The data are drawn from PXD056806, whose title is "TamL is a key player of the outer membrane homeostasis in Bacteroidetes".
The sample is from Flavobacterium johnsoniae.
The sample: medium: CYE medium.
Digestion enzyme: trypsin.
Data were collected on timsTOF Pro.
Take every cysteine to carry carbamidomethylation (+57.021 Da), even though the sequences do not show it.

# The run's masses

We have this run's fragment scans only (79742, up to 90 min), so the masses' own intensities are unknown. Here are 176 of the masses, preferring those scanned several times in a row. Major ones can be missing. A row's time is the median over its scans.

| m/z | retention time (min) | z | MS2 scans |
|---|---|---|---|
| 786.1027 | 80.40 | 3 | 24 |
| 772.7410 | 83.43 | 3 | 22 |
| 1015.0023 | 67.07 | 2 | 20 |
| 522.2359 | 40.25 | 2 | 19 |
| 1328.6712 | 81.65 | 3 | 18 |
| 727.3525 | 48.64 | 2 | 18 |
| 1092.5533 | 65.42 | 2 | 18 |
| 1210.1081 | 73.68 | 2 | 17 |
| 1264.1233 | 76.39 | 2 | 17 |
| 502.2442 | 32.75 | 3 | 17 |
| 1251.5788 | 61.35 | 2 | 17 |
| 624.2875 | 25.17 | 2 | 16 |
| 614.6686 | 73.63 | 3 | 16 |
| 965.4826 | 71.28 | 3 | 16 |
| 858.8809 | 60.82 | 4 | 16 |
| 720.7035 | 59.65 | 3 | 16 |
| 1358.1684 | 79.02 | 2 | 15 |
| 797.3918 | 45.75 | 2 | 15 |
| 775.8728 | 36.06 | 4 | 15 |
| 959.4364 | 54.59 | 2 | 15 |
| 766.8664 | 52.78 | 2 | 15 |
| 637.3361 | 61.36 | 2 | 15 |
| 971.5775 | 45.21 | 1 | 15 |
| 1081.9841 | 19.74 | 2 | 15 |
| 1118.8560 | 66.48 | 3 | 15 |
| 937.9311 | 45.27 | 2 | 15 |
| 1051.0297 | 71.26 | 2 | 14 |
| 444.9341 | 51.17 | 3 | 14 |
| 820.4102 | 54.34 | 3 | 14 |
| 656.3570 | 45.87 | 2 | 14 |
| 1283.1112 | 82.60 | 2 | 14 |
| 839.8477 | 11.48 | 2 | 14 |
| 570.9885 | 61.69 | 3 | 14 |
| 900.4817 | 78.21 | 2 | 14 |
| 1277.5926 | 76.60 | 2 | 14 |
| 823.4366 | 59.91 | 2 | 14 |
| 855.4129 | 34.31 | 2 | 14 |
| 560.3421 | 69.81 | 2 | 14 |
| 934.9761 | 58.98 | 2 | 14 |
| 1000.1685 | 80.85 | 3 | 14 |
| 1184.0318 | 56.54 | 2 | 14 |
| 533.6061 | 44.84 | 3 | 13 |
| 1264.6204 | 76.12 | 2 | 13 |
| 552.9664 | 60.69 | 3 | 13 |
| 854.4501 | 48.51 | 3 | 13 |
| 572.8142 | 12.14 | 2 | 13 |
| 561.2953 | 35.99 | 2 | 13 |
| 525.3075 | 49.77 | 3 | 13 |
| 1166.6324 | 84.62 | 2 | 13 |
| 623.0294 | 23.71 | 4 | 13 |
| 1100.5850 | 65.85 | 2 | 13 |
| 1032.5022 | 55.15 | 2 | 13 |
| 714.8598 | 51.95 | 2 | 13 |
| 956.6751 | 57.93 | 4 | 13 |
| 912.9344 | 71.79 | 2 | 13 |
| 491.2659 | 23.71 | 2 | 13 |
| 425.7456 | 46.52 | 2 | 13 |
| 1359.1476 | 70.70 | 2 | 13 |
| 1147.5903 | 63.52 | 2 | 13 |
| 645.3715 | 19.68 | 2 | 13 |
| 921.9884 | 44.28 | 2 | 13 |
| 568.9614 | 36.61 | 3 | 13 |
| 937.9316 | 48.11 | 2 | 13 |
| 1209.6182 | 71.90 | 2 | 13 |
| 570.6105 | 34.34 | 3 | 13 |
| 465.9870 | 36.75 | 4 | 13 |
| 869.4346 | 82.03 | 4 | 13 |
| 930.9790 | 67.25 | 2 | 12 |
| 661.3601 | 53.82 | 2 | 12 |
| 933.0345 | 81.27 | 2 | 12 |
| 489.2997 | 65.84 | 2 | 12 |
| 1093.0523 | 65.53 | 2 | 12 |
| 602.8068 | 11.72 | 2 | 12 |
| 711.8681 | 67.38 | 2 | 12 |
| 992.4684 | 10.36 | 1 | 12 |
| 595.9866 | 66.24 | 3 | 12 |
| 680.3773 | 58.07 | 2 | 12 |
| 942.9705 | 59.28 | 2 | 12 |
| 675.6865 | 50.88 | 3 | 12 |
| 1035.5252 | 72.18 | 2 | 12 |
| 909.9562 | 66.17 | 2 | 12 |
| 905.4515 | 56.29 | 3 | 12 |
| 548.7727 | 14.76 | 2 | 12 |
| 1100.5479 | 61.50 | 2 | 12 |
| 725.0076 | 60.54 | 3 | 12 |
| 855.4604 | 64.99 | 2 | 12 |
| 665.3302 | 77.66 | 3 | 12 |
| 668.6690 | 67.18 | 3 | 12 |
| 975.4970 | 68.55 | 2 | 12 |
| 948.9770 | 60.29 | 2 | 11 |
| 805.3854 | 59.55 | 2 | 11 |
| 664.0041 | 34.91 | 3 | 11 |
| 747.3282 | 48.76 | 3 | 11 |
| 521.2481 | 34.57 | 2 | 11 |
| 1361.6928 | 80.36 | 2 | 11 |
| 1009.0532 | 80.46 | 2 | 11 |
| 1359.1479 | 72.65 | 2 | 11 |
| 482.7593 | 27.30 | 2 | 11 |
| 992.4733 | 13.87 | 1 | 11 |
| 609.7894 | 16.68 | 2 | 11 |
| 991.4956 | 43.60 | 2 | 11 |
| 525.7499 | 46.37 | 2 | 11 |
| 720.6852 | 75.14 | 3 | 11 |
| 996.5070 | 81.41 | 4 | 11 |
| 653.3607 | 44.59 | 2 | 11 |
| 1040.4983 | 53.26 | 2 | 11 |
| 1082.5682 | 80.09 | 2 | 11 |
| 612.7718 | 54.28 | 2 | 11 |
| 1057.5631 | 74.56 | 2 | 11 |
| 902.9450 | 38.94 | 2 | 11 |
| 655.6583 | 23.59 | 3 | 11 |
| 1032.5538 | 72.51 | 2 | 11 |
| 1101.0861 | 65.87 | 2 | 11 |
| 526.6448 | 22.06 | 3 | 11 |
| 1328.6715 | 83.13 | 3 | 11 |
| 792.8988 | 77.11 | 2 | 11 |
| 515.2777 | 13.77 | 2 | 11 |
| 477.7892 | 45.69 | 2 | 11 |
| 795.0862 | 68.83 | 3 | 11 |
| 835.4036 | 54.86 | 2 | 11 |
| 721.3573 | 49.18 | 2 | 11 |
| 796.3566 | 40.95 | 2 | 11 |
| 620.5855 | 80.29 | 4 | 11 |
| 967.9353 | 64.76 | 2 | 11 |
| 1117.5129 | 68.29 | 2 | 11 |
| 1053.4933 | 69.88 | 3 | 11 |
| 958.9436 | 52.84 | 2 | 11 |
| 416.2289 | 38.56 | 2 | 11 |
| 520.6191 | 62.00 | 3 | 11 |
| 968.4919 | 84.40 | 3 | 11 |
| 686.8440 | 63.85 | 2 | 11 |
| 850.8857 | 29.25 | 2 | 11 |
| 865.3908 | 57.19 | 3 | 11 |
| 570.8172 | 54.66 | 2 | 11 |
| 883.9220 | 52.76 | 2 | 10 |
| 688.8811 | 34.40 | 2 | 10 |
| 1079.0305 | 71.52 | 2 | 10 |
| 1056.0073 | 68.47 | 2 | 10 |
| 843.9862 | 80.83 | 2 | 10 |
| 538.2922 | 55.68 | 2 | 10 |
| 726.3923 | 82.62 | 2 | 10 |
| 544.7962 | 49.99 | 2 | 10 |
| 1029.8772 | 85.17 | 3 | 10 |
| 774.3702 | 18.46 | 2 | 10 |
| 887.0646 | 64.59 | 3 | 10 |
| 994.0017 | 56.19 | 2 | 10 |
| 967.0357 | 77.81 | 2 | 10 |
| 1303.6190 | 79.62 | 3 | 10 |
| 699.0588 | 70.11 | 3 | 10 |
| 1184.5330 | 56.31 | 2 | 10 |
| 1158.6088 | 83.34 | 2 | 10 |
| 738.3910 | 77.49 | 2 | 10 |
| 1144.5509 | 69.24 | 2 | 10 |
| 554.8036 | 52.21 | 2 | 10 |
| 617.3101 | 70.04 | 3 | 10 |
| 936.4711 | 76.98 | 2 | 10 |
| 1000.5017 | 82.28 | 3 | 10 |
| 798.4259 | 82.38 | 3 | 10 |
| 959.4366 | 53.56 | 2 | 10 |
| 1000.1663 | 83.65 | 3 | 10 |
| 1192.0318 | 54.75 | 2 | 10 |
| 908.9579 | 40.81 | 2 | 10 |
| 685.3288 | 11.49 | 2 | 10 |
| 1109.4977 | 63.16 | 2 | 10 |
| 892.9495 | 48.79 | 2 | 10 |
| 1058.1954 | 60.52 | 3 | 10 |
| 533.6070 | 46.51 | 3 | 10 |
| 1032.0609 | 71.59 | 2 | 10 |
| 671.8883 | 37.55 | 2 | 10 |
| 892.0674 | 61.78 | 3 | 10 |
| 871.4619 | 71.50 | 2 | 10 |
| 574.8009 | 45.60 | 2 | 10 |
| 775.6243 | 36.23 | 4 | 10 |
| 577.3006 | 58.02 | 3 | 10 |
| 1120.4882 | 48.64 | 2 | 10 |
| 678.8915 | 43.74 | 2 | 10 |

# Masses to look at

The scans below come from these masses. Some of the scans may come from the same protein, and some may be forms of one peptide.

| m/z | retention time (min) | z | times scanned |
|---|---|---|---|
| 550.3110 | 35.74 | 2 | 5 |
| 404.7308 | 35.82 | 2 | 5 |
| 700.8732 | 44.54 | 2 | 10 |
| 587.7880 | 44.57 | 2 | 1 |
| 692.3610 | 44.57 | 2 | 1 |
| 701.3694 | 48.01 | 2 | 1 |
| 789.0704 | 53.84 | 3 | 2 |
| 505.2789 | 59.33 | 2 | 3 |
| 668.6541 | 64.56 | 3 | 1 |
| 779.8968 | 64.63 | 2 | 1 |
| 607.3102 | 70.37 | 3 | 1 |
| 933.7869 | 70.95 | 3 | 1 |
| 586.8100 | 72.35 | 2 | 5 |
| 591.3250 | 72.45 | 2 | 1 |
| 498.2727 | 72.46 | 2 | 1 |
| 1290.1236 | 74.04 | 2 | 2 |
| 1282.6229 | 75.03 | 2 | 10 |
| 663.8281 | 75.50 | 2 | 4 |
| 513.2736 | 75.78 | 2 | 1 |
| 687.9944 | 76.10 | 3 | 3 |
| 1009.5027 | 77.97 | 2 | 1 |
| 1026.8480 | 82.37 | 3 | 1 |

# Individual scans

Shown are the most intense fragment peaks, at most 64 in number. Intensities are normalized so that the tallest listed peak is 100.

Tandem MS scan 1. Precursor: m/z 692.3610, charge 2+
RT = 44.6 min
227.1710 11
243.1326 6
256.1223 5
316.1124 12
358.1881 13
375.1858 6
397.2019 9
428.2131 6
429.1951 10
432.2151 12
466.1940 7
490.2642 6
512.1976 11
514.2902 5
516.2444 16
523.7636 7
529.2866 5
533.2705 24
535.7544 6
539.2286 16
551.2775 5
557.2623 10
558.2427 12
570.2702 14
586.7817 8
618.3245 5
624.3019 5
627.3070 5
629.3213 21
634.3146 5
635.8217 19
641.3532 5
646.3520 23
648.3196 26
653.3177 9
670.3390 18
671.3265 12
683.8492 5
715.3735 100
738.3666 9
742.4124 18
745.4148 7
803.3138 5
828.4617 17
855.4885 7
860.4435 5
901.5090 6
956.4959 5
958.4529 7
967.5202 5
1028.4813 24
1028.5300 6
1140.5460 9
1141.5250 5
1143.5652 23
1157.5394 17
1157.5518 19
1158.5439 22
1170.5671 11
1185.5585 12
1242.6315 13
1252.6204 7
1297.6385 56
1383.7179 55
Leading candidate: LLQ[-17.0265]ADDVITNNGK (65%); alternatively another sequence or form (35%)
Source protein: SusC-like TonB-dependent receptor (Fjoh_4814, A5FAF5), if the peptide is right
Ions assigned: 1383.7179 is precursor; 533.2705 is y5; 1028.4813 is y10-18; 646.3520 is y6; 1158.5439 is y11 M+1; 629.3213 is y6-17; 635.8217 is y12^2; 1157.5394 is y11; 516.2444 is y5-17; 570.2702 is y11-18^2; 432.2151 is y4; 227.1710 is b2; 738.3666 is b7; 745.4148 is y7; 958.4529 is y9-17; 523.7636 is y10^2; 1252.6204 is y12-18; 627.3070 is y12-17^2; 860.4435 is y8; 683.8492 is precursor-17^2

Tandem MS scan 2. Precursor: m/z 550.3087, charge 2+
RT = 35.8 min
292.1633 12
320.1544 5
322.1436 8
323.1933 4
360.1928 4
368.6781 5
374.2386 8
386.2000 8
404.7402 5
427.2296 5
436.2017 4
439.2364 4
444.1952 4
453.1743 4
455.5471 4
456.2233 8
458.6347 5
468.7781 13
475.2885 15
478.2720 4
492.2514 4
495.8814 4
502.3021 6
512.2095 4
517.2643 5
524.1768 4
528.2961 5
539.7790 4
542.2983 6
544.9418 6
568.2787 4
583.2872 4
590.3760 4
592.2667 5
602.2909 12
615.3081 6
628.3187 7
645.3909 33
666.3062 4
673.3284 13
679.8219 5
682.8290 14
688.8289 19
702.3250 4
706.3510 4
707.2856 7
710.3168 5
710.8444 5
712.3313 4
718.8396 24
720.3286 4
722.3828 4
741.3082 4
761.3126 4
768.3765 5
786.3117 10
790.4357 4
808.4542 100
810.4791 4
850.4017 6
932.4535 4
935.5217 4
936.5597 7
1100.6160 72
Leading candidate: YKYGITLGGK (99%)
Source protein: SusC-like TonB-dependent receptor (Fjoh_4814, A5FAF5)
Ions assigned: 808.4542 is y8; 645.3909 is y7; 475.2885 is y5; 468.7781 is y9^2; 292.1633 is b2; 374.2386 is y4; 427.2296 is a3

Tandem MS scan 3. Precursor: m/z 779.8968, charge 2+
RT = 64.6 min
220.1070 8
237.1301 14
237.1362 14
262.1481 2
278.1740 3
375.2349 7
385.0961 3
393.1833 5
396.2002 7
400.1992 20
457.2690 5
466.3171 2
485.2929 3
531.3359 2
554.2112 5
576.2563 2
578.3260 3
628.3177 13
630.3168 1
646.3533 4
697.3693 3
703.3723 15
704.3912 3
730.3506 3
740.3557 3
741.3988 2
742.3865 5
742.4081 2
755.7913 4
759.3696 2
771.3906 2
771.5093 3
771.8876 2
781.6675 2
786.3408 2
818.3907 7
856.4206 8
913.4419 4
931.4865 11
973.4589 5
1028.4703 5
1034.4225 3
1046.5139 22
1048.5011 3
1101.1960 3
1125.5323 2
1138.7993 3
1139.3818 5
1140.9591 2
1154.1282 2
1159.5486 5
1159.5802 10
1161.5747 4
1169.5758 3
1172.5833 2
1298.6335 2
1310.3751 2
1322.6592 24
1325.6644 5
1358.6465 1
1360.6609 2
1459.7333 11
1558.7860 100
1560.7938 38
Leading candidate: VHYLDLDGDGVISR (99%)
Source protein: SusC-like TonB-dependent receptor (Fjoh_4814, A5FAF5)
Ions assigned: 1558.7860 is precursor; 1322.6592 is y12; 1046.5139 is y10; 400.1992 is b3; 703.3723 is y7; 237.1362 is b2; 628.3177 is b5; 931.4865 is y9; 1459.7333 is y13; 1159.5802 is y11; 856.4206 is b7; 375.2349 is y3; 818.3907 is y8; 1028.4703 is b9; 646.3533 is y6; 913.4419 is b8; 771.8876 is precursor-17^2 M+1; 771.3906 is precursor-17^2; 741.3988 is b6; 262.1481 is y2

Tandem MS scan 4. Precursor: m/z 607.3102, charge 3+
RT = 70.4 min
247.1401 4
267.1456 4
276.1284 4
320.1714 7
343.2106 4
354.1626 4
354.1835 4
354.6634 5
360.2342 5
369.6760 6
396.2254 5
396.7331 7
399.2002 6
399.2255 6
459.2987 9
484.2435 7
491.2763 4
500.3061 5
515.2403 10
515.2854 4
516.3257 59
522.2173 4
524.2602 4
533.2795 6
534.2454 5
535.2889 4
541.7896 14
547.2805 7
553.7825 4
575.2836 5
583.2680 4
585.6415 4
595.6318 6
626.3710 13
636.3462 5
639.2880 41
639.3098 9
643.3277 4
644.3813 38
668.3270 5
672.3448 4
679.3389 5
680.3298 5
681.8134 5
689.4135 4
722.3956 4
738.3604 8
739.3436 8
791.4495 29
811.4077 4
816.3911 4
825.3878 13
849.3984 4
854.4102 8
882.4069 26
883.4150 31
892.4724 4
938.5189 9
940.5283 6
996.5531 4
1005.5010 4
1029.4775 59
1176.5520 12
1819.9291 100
Leading candidate: YRGFDVSGFFQGVGKR (99%)
Source protein: SusC-like TonB-dependent receptor (Fjoh_4814, A5FAF5)
Ions assigned: 1819.9291 is precursor; 1029.4775 is b9; 516.3257 is y5; 639.2880 is b5; 644.3813 is y6; 791.4495 is y7; 882.4069 is b8; 541.7896 is y10^2; 825.3878 is b7; 1176.5520 is b10; 515.2403 is b9^2; 938.5189 is y8; 459.2987 is y4; 738.3604 is b6; 854.4102 is a8; 320.1714 is b2; 533.2795 is y10-17^2; 396.2254 is y7^2; 360.2342 is y3; 524.2602 is b4; 343.2106 is y3-17

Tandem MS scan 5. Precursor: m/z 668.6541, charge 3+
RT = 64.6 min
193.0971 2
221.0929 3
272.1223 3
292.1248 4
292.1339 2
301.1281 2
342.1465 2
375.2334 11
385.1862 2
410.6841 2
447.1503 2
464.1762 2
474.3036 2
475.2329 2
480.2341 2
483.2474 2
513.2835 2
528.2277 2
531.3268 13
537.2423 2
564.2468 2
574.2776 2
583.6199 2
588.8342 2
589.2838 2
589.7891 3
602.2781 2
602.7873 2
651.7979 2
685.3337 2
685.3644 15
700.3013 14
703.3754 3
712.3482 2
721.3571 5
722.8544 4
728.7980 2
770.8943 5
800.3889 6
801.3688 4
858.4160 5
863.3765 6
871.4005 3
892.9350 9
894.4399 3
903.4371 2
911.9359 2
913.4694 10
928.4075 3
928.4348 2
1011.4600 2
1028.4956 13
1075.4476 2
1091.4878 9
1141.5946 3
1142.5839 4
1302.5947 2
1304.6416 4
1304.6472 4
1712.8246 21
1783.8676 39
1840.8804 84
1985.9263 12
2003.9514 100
Leading candidate: YGAGDVHYLDLDGD[-18.0106]GVISR (65%); alternatively YGAGDVHYLDLD[-18.0106]GDGVISR (25%)
Localization is not certain.
Source protein: SusC-like TonB-dependent receptor (Fjoh_4814, A5FAF5)
Ions assigned under the best match: 2003.9514 is precursor; 1840.8804 is y18; 1783.8676 is y17; 1712.8246 is y16; 685.3644 is y7; 700.3013 is b7; 1028.4956 is y10; 531.3268 is y5; 375.2334 is y3; 913.4694 is y9; 1091.4878 is b10; 800.3889 is y8; 863.3765 is b8; 770.8943 is y14^2; 721.3571 is y13^2; 1304.6472 is y12; 292.1248 is b3; 1141.5946 is y11; 272.1223 is int(GDV); 221.0929 is b2; 464.1762 is b5; 911.9359 is y18-18^2; 301.1281 is int(HY); 474.3036 is y4; 712.3482 is y13-18^2; 537.2423 is b10-18^2; 193.0971 is a2; 602.7873 is b11^2; 1011.4600 is y10-17; 513.2835 is int(VHYL)

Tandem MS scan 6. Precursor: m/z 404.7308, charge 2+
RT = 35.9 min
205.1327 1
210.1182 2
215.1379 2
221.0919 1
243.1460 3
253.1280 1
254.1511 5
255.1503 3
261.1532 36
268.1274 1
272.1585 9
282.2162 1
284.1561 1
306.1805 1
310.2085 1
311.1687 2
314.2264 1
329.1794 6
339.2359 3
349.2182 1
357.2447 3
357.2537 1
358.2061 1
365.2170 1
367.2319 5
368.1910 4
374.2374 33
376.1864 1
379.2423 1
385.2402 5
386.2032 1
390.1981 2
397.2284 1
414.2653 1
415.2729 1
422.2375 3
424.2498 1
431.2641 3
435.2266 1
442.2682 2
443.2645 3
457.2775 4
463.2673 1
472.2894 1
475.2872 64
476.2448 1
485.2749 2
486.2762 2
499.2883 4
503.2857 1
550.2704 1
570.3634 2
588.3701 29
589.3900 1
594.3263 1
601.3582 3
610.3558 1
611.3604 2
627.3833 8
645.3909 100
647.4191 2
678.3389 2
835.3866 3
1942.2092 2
Against scan 2, the neutral mass is about 291.16 Da lighter. Shared peaks include scan 2's y4, y5 and y7.
Leading candidate: YGITLGGK (99%)
Source protein: SusC-like TonB-dependent receptor (Fjoh_4814, A5FAF5)
Ions assigned: 645.3909 is y7; 475.2872 is y5; 261.1532 is y3; 374.2374 is y4; 588.3701 is y6; 272.1585 is int(GIT); 627.3833 is y7-18; 329.1794 is int(TLGG); 254.1511 is int(GIT-18); 457.2775 is y5-18; 243.1460 is y3-18; 570.3634 is y6-18; 215.1379 is int(IT); 221.0919 is b2; 435.2266 is b4; 306.1805 is a3

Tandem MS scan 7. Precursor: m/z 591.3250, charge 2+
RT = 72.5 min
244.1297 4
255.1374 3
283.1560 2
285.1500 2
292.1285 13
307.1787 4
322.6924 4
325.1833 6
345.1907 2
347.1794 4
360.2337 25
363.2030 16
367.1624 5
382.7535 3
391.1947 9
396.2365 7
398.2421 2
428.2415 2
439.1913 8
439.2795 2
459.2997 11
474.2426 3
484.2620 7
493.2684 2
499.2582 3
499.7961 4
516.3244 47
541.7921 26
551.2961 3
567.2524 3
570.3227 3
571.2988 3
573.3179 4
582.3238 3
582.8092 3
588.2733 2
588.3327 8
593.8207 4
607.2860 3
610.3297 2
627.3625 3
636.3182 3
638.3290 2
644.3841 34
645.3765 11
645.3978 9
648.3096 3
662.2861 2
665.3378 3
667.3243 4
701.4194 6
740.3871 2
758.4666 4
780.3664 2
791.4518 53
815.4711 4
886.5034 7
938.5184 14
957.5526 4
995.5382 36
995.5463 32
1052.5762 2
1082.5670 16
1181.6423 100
Compared with scan 4, the neutral mass is about 638.27 Da lighter. Shared peaks include that scan's y3, y4, y5, y6, y7, y8 and y10^2. Moved by the same mass: scan 4's b8 to 244.1297 (b3 here), b9 to 391.1947 (b4 here).
Leading candidate: VSGFFQGVGKR (99%)
Source protein: SusC-like TonB-dependent receptor (Fjoh_4814, A5FAF5)
Ions assigned: 1181.6423 is precursor; 791.4518 is y7; 516.3244 is y5; 995.5382 is y9; 644.3841 is y6; 541.7921 is y10^2; 360.2337 is y3; 1082.5670 is y10; 363.2030 is a4; 938.5184 is y8; 292.1285 is int(SGF); 459.2997 is y4; 391.1947 is b4; 396.2365 is y7^2; 244.1297 is b3; 322.6924 is y6^2; 582.3238 is precursor-18^2; 582.8092 is precursor-17^2; 648.3096 is b6-18; 627.3625 is y6-17

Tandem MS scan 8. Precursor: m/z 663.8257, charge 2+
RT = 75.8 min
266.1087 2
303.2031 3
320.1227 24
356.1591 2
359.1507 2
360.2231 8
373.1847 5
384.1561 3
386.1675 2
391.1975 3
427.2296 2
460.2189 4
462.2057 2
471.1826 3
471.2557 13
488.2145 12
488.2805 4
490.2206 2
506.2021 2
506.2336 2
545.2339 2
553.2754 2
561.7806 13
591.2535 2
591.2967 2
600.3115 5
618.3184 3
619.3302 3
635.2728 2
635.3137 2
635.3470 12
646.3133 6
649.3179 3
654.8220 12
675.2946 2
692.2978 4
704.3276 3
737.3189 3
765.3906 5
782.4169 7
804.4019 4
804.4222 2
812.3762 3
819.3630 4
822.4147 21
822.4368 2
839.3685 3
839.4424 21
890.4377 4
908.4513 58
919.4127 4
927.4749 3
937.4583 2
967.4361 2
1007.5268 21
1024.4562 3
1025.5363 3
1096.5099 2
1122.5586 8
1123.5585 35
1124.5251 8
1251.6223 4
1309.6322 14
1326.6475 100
Leading candidate: GFDVS[-18.0106]GFFQGVGK (90%)
Source protein: SusC-like TonB-dependent receptor (Fjoh_4814, A5FAF5)
Ions assigned: 1326.6475 is precursor; 908.4513 is y9; 320.1227 is b3; 1007.5268 is y10; 822.4147 is y8-17; 839.4424 is y8; 561.7806 is y11^2; 471.2557 is y5-17; 654.8220 is precursor-18^2; 488.2145 is b5; 635.3470 is y6; 360.2231 is y4; 1122.5586 is y11; 782.4169 is y7; 765.3906 is y7-17; 373.1847 is int(VS[-18.0106]GF); 1251.6223 is y12-18; 488.2805 is y5; 890.4377 is y9-18; 460.2189 is a5; 692.2978 is b7; 839.3685 is b8; 618.3184 is y6-17; 1024.4562 is b10; 303.2031 is y3; 635.3137 is y12^2; 967.4361 is b9; 553.2754 is y11-17^2; 545.2339 is b6

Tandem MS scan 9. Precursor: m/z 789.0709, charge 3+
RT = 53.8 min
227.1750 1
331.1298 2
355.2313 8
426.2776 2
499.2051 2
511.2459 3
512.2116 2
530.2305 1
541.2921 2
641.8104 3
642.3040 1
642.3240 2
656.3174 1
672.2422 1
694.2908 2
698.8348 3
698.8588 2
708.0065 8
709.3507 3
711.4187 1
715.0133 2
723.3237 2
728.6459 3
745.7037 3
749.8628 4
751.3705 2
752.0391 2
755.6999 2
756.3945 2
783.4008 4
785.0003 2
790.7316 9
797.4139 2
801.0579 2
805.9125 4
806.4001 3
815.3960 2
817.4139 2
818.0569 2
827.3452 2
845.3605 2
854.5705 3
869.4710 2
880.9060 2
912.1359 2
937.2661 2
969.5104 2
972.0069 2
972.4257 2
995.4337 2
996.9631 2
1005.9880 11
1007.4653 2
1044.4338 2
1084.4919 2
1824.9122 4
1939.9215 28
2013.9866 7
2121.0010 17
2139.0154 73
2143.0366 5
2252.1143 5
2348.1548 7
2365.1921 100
Leading candidate: LLQADDVITNNGKTVN[+0.9840]GVDYSK (40%); alternatively LLQADDVITNN[+0.9840]GKTVNGVDYSK (35%); alternatively another sequence or form (25%)
Localization is not certain.
Source protein: SusC-like TonB-dependent receptor (Fjoh_4814, A5FAF5), if the peptide is right
Ions assigned under the best match: 2365.1921 is precursor; 2139.0154 is y20; 1939.9215 is y18; 2121.0010 is y20-18; 1005.9880 is y19^2; 355.2313 is b3; 2252.1143 is y21; 1824.9122 is y17; 783.4008 is precursor-17^3; 805.9125 is y15^2; 698.8348 is y13^2; 641.8104 is y12^2; 751.3705 is y21^3; 969.5104 is b9; 996.9631 is y19-18^2; 426.2776 is b4; 541.2921 is b5; 656.3174 is b6; 227.1750 is b2

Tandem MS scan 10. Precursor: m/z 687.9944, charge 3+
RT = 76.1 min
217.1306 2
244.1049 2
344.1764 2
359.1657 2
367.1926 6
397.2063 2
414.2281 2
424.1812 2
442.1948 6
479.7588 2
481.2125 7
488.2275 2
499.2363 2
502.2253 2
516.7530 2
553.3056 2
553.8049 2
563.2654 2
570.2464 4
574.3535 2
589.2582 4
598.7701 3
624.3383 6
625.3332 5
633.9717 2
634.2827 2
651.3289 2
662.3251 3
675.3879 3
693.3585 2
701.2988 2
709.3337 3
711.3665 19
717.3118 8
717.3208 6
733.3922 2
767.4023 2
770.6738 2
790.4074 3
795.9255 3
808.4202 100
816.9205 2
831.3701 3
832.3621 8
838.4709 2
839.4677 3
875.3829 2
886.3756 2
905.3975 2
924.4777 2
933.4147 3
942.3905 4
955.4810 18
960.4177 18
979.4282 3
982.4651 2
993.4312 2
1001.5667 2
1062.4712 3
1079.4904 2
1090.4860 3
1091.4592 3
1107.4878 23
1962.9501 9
Leading candidate: FPTNEQWGFFPSASVGYK (99%)
Source protein: SusC-like TonB-dependent receptor (Fjoh_4814, A5FAF5)
Ions assigned: 808.4202 is y8; 1107.4878 is b9; 711.3665 is y7; 955.4810 is y9; 960.4177 is b8; 442.1948 is int(PTNE); 624.3383 is y6; 717.3208 is b6; 367.1926 is y3; 589.2582 is b5; 790.4074 is y8-18; 886.3756 is b7-17; 1079.4904 is a9; 693.3585 is y7-18; 217.1306 is a2; 553.3056 is y5

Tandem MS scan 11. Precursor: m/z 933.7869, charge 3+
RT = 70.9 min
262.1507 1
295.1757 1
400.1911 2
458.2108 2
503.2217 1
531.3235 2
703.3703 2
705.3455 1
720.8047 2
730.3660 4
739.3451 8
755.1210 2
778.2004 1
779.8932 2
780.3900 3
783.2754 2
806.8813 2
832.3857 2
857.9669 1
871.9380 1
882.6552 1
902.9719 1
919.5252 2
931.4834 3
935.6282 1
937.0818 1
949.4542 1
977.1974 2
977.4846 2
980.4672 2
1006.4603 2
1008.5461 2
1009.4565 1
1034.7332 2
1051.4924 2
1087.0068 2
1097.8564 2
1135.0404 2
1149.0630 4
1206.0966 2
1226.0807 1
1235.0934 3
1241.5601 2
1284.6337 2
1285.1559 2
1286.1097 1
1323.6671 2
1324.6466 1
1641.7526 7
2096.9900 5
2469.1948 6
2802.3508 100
Relative to scan 3, the neutral mass is about 1240.56 Da heavier. Shared peaks include scan 3's y2, y7 and y9. Moved by the same mass: that scan's b7 to 2096.9900 (b19 here).
Leading candidate: TMVGNFKYGAGDVHYLDLDGDGVISR (90%)
Source protein: SusC-like TonB-dependent receptor (Fjoh_4814, A5FAF5)
Ions assigned: 739.3451 is b14^2; 2096.9900 is b19; 730.3660 is y13^2; 1149.0630 is y21^2; 780.3900 is y14^2 M+1; 931.4834 is y9; 531.3235 is y5; 1241.5601 is b12; 1051.4924 is b10-18; 779.8932 is y14^2; 703.3703 is y7; 980.4672 is b9-18; 1206.0966 is y22^2; 503.2217 is b5; 262.1507 is y2; 1226.0807 is y23-17^2

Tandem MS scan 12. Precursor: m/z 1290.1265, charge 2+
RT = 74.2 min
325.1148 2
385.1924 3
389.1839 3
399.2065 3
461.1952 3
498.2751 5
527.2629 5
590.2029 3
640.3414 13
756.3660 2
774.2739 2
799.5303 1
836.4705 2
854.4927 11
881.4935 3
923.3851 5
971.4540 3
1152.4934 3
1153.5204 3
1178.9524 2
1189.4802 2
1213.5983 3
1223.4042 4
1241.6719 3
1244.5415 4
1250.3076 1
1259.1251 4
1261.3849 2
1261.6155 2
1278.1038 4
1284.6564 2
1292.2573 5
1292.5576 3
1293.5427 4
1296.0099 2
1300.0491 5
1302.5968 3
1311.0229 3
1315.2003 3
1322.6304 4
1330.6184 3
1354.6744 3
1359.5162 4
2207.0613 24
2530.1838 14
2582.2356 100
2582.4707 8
Leading candidate: GMLAPGITLPGSFGQSAAQTNSGNM[+15.9949]R (90%)
Source protein: SusC-like TonB-dependent receptor (Fjoh_4814, A5FAF5)
Ions assigned: 2207.0613 is y22; 640.3414 is b7; 854.4927 is b9; 527.2629 is b6; 923.3851 is y8; 1152.4934 is y11; 389.1839 is int(PGSF); 836.4705 is b9-18; 1261.6155 is y25^2

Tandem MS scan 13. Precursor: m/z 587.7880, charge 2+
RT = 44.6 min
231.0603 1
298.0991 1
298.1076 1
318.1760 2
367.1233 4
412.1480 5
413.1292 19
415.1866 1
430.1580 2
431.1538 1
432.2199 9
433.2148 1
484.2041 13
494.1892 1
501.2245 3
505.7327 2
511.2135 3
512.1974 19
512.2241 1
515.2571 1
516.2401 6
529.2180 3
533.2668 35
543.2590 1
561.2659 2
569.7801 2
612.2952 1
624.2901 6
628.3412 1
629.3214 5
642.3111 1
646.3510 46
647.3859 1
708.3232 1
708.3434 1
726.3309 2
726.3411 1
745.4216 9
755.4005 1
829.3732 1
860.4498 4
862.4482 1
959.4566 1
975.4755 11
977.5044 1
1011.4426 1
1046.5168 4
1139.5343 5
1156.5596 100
Leading candidate: QADDVITNNGK (99%)
Source protein: SusC-like TonB-dependent receptor (Fjoh_4814, A5FAF5)
Ions assigned: 646.3510 is y6; 533.2668 is y5; 413.1292 is b4-17; 512.1974 is b5-17; 975.4755 is y9; 745.4216 is y7; 432.2199 is y4; 516.2401 is y5-17; 412.1480 is b4-18; 629.3214 is y6-17; 860.4498 is y8; 1046.5168 is y10; 511.2135 is b5-18; 318.1760 is y3; 430.1580 is b4; 726.3309 is b7-17; 628.3412 is y6-18; 298.0991 is b3-17; 642.3111 is b6; 231.0603 is int(DD); 1011.4426 is b10-17; 515.2571 is y5-18

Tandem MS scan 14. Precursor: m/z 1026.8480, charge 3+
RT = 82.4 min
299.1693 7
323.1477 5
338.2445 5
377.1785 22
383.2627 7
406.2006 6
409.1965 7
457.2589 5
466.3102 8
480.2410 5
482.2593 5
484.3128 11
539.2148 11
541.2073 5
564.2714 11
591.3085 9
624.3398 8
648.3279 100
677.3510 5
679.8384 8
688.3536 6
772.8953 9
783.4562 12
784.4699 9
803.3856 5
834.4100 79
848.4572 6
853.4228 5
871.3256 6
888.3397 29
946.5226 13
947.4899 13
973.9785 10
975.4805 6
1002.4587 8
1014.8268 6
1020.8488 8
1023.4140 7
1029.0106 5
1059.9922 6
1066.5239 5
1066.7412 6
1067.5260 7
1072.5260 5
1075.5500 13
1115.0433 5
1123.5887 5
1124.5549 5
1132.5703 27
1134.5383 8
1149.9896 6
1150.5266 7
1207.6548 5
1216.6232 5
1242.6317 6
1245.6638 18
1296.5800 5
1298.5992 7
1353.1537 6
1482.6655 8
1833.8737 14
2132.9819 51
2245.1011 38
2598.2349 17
Leading candidate: LGLVTPTTYPYYDGYEIGQIWGLTSDR (90%)
Source protein: SusC-like TonB-dependent receptor (Fjoh_4814, A5FAF5)
Ions assigned: 648.3279 is y6; 834.4100 is y7; 2132.9819 is y18; 2245.1011 is b20; 1132.5703 is y10; 377.1785 is y3; 1245.6638 is y11; 1833.8737 is b16; 1075.5500 is y9; 946.5226 is b9; 947.4899 is y8; 783.4562 is b8; 484.3128 is b5; 539.2148 is int(PYYD); 591.3085 is y5; 1020.8488 is precursor-18^3; 299.1693 is int(IGQ); 383.2627 is b4; 409.1965 is y7-17^2

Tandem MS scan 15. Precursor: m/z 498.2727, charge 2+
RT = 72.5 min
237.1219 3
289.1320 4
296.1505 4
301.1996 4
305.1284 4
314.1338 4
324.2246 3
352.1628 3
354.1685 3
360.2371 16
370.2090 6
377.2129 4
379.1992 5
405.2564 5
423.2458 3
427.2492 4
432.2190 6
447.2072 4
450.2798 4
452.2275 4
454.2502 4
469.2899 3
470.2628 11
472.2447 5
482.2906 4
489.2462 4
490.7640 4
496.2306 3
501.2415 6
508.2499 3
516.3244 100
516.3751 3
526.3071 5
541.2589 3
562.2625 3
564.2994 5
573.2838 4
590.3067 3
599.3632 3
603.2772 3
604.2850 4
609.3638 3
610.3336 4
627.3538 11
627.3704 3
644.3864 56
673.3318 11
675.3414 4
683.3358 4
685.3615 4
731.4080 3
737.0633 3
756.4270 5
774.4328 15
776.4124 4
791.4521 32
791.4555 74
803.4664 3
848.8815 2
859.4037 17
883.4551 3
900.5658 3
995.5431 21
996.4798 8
Compared with scan 7, this peptide measures about 186.10 Da lighter. The peaks in common include scan 7's y3, y5, y6 and y7.
Leading candidate: GFFQGVGKR (95%)
Source protein: SusC-like TonB-dependent receptor (Fjoh_4814, A5FAF5)
Ions assigned: 516.3244 is y5; 644.3864 is y6; 791.4521 is y7; 995.5431 is precursor; 360.2371 is y3; 774.4328 is y7-17; 627.3538 is y6-17; 352.1628 is b3

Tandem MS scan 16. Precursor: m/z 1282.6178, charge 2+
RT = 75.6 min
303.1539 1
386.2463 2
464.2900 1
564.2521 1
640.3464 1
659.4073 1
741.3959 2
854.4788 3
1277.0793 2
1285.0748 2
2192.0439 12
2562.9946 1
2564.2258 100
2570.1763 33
Leading candidate: GMLAPGITLPGSFGQSAAQTN[+0.9840]SGNMR (25%); alternatively GMLAPGITLPGSFGQSAAQ[+0.9840]TNSGNMR (15%); alternatively GMLAPGITLPGSFGQ[+0.9840]SAAQTNSGNMR (15%); alternatively another sequence or form (45%)
Localization is not certain.
Source protein: SusC-like TonB-dependent receptor (Fjoh_4814, A5FAF5), if the peptide is right
Ions assigned under the best match: 2564.2258 is precursor; 2192.0439 is y22; 854.4788 is b9; 741.3959 is b8; 640.3464 is b7; 564.2521 is y5

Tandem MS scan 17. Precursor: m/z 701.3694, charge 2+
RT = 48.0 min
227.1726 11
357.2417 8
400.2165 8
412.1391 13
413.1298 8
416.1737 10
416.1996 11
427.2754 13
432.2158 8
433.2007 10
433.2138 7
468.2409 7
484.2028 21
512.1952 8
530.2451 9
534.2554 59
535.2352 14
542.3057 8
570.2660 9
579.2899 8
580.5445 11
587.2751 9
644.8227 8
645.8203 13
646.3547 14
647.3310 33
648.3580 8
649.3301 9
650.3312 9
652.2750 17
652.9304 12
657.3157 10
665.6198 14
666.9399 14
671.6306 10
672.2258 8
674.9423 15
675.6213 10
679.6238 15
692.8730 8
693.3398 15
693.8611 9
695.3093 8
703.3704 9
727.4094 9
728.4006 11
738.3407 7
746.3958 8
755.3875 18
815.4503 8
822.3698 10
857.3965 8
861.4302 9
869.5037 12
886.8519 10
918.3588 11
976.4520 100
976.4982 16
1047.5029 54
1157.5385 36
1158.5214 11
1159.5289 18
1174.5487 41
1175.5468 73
Leading candidate: LLQADDVITNN[+0.9840]GK (85%); alternatively LLQADDVITN[+0.9840]NGK (10%)
Localization is not certain.
Source protein: SusC-like TonB-dependent receptor (Fjoh_4814, A5FAF5)
Ions assigned under the best match: 976.4520 is y9; 1175.5468 is y11; 534.2554 is y5; 1047.5029 is y10; 1157.5385 is y11-18; 647.3310 is y6; 755.3875 is b7; 728.4006 is y7-18; 227.1726 is b2; 1158.5214 is y11-17; 433.2007 is y4; 416.1737 is y4-17; 861.4302 is y8; 644.8227 is y12^2; 746.3958 is y7

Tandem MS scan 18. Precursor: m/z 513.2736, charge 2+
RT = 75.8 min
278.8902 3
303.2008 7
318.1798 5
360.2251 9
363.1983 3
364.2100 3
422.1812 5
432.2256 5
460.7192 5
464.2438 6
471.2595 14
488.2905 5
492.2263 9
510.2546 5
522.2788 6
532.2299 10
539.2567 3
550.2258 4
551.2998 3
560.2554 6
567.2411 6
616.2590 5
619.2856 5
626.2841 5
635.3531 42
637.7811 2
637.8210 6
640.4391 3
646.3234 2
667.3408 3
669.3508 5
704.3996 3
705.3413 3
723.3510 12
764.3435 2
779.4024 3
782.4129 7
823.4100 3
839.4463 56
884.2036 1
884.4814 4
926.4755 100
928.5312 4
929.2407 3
Against scan 7, the neutral mass is about 156.10 Da lighter. Moved by the same mass, divided by the ion's charge: scan 7's y4 to 303.2008 (y3 here), y5 to 360.2251 (y4 here), y6 to 488.2905 (y5 here), y7 to 635.3531 (y6 here), y7^2 to 318.1798 (y6^2 here).
Leading candidate: VSGFFQGVGK (99%)
Source protein: SusC-like TonB-dependent receptor (Fjoh_4814, A5FAF5)
Ions assigned: 926.4755 is y9; 839.4463 is y8; 635.3531 is y6; 471.2595 is y5-17; 723.3510 is b7; 360.2251 is y4; 782.4129 is y7; 303.2008 is y3; 488.2905 is y5; 318.1798 is y6^2; 432.2256 is int(FQGV); 705.3413 is b7-18

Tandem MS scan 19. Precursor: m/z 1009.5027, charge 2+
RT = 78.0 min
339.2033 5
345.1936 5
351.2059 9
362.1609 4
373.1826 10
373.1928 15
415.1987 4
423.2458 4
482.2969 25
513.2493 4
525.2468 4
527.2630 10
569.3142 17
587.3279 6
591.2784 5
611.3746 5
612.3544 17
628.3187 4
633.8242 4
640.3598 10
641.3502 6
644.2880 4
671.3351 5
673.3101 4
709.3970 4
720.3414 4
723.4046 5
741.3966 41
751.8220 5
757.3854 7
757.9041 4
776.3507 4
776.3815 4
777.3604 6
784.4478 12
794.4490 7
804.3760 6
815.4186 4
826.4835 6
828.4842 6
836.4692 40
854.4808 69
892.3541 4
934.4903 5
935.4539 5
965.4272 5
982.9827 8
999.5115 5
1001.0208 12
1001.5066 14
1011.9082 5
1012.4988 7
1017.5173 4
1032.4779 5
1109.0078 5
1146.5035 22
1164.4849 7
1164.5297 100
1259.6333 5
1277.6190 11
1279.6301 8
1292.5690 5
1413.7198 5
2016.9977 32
Leading candidate: GMLAPGITLPGSFGQSAAQTN (90%)
Source protein: SusC-like TonB-dependent receptor (Fjoh_4814, A5FAF5)
Ions assigned: 1164.5297 is y12; 854.4808 is b9; 741.3966 is b8; 836.4692 is b9-18; 482.2969 is int(PGITL); 1146.5035 is y12-18; 612.3544 is a7; 373.1928 is b4; 1277.6190 is y13; 640.3598 is b7; 527.2630 is b6; 826.4835 is a9; 339.2033 is int(LAPG); 345.1936 is a4; 591.2784 is y6; 362.1609 is y3; 776.3507 is y8; 415.1987 is y4-18

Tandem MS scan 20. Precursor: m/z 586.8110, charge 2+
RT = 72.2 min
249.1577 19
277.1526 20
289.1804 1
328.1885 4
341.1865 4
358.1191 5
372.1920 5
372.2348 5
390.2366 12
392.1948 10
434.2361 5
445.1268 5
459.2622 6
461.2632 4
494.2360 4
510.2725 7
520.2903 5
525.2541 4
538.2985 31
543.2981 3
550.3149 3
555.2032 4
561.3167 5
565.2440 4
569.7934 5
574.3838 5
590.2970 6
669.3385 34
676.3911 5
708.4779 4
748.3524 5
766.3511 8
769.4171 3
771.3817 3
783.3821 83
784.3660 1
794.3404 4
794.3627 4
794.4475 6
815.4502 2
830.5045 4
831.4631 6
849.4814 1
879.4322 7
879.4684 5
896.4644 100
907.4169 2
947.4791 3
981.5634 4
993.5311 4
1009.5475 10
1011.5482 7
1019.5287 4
Leading candidate: YLLNMSYLR (99%)
Source protein: SusC-like TonB-dependent receptor (Fjoh_4814, A5FAF5)
Ions assigned: 896.4644 is y7; 783.3821 is y6; 669.3385 is y5; 538.2985 is y4; 277.1526 is b2; 249.1577 is a2; 390.2366 is b3; 1009.5475 is y8; 392.1948 is y6^2; 766.3511 is y6-17; 879.4322 is y7-17; 434.2361 is y3-17; 520.2903 is y4-18

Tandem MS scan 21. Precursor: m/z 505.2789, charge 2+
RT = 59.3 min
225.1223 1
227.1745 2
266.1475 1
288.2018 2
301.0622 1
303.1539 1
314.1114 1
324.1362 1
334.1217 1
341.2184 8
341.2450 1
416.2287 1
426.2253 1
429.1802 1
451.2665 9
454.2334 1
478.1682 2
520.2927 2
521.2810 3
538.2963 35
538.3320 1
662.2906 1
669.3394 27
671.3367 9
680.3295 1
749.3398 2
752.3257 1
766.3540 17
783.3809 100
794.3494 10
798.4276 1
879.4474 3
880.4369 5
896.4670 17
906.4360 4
Against scan 20, the neutral mass is about 163.06 Da lighter. Recurring here: that scan's y4, y5, y6 and y7. Shifted by that mass: scan 20's b3 to 227.1745 (b2 here).
Leading candidate: LLNMSYLR (99%)
Source protein: SusC-like TonB-dependent receptor (Fjoh_4814, A5FAF5)
Ions assigned: 783.3809 is y6; 538.2963 is y4; 669.3394 is y5; 766.3540 is y6-17; 896.4670 is y7; 451.2665 is y3; 341.2184 is b3; 879.4474 is y7-17; 227.1745 is b2; 520.2927 is y4-18; 288.2018 is y2

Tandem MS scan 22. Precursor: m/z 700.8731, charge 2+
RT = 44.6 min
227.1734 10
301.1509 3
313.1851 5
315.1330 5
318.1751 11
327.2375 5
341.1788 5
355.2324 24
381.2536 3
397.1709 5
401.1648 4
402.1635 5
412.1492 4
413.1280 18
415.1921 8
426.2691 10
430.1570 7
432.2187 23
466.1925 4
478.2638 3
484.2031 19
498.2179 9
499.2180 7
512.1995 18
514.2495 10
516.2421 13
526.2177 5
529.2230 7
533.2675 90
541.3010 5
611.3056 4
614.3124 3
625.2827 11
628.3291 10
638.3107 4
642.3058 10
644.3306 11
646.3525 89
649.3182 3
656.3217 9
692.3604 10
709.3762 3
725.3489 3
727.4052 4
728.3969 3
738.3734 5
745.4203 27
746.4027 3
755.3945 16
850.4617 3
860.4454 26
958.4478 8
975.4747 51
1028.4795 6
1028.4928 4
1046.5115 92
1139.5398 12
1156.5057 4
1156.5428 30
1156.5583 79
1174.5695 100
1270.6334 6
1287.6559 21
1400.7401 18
Compared with scan 17, this peptide measures about 0.99 Da lighter. Recurring here: that scan's b2 and b7. Moved by the same mass: that scan's y4 to 432.2187, y5 to 533.2675, y6 to 646.3525, y7 to 745.4203, y8 to 860.4454.
Leading candidate: LLQADDVITNNGK (99%)
Source protein: SusC-like TonB-dependent receptor (Fjoh_4814, A5FAF5)
Ions assigned: 1174.5695 is y11; 1046.5115 is y10; 533.2675 is y5; 646.3525 is y6; 1156.5583 is y11-18; 975.4747 is y9; 745.4203 is y7; 860.4454 is y8; 355.2324 is b3; 432.2187 is y4; 1287.6559 is y12; 1400.7401 is precursor; 755.3945 is b7; 516.2421 is y5-17; 318.1751 is y3; 644.3306 is y12^2; 628.3291 is a6; 426.2691 is b4; 692.3604 is precursor-17^2; 227.1734 is b2; 656.3217 is b6; 958.4478 is y9-17; 415.1921 is y4-17; 430.1570 is int(QADD); 1270.6334 is y12-17; 541.3010 is b5; 313.1851 is int(LQA); 327.2375 is a3; 738.3734 is b7-17; 638.3107 is b6-18; 727.4052 is y7-18; 1028.4928 is y10-18; 401.1648 is int(ADDV); 301.1509 is y3-17; 850.4617 is b8-18; 728.3969 is y7-17

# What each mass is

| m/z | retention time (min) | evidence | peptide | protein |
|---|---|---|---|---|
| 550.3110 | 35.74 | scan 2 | YKYGITLGGK | SusC-like TonB-dependent receptor (A5FAF5) |
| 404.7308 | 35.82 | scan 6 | YGITLGGK | SusC-like TonB-dependent receptor (A5FAF5) |
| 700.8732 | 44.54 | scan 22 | LLQADDVITNNGK | SusC-like TonB-dependent receptor (A5FAF5) |
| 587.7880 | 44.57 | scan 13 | QADDVITNNGK | SusC-like TonB-dependent receptor (A5FAF5) |
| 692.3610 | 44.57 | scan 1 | LLQ[-17.0265]ADDVITNNGK (uncertain) | SusC-like TonB-dependent receptor (A5FAF5), if the peptide is right |
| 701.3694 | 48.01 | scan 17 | LLQADDVITNN[+0.9840]GK (site uncertain) | SusC-like TonB-dependent receptor (A5FAF5) |
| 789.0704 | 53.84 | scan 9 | LLQADDVITNNGKTVN[+0.9840]GVDYSK (only a guess) | SusC-like TonB-dependent receptor (A5FAF5), if the peptide is right |
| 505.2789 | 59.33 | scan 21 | LLNMSYLR | SusC-like TonB-dependent receptor (A5FAF5) |
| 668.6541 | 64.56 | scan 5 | YGAGDVHYLDLDGD[-18.0106]GVISR (site uncertain) | SusC-like TonB-dependent receptor (A5FAF5) |
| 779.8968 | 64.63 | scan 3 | VHYLDLDGDGVISR | SusC-like TonB-dependent receptor (A5FAF5) |
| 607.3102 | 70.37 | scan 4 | YRGFDVSGFFQGVGKR | SusC-like TonB-dependent receptor (A5FAF5) |
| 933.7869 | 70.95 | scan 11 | TMVGNFKYGAGDVHYLDLDGDGVISR | SusC-like TonB-dependent receptor (A5FAF5) |
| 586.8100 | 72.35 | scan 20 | YLLNMSYLR | SusC-like TonB-dependent receptor (A5FAF5) |
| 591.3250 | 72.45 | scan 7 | VSGFFQGVGKR | SusC-like TonB-dependent receptor (A5FAF5) |
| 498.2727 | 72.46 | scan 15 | GFFQGVGKR | SusC-like TonB-dependent receptor (A5FAF5) |
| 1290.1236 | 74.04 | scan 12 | GMLAPGITLPGSFGQSAAQTNSGNM[+15.9949]R | SusC-like TonB-dependent receptor (A5FAF5) |
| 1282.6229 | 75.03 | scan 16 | GMLAPGITLPGSFGQSAAQTN[+0.9840]SGNMR (only a guess) | SusC-like TonB-dependent receptor (A5FAF5), if the peptide is right |
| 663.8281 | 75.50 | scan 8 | GFDVS[-18.0106]GFFQGVGK | SusC-like TonB-dependent receptor (A5FAF5) |
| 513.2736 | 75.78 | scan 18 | VSGFFQGVGK | SusC-like TonB-dependent receptor (A5FAF5) |
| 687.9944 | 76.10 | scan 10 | FPTNEQWGFFPSASVGYK | SusC-like TonB-dependent receptor (A5FAF5) |
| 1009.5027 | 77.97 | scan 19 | GMLAPGITLPGSFGQSAAQTN | SusC-like TonB-dependent receptor (A5FAF5) |
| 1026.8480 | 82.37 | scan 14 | LGLVTPTTYPYYDGYEIGQIWGLTSDR | SusC-like TonB-dependent receptor (A5FAF5) |

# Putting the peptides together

- Scans 2, 3, 4, 5, 6, 7, 8, 10, 11, 12, 13, 14, 15, 17, 18, 19, 20, 21 and 22: 18 peptides of SusC-like TonB-dependent receptor (Fjoh_4814, A5FAF5). These scans cover residues 646-663, 764-789, 832-871, 881-906, 927-952 and 1016-1024 of its 1095 residues. Scans 1, 9 and 16 may belong here too.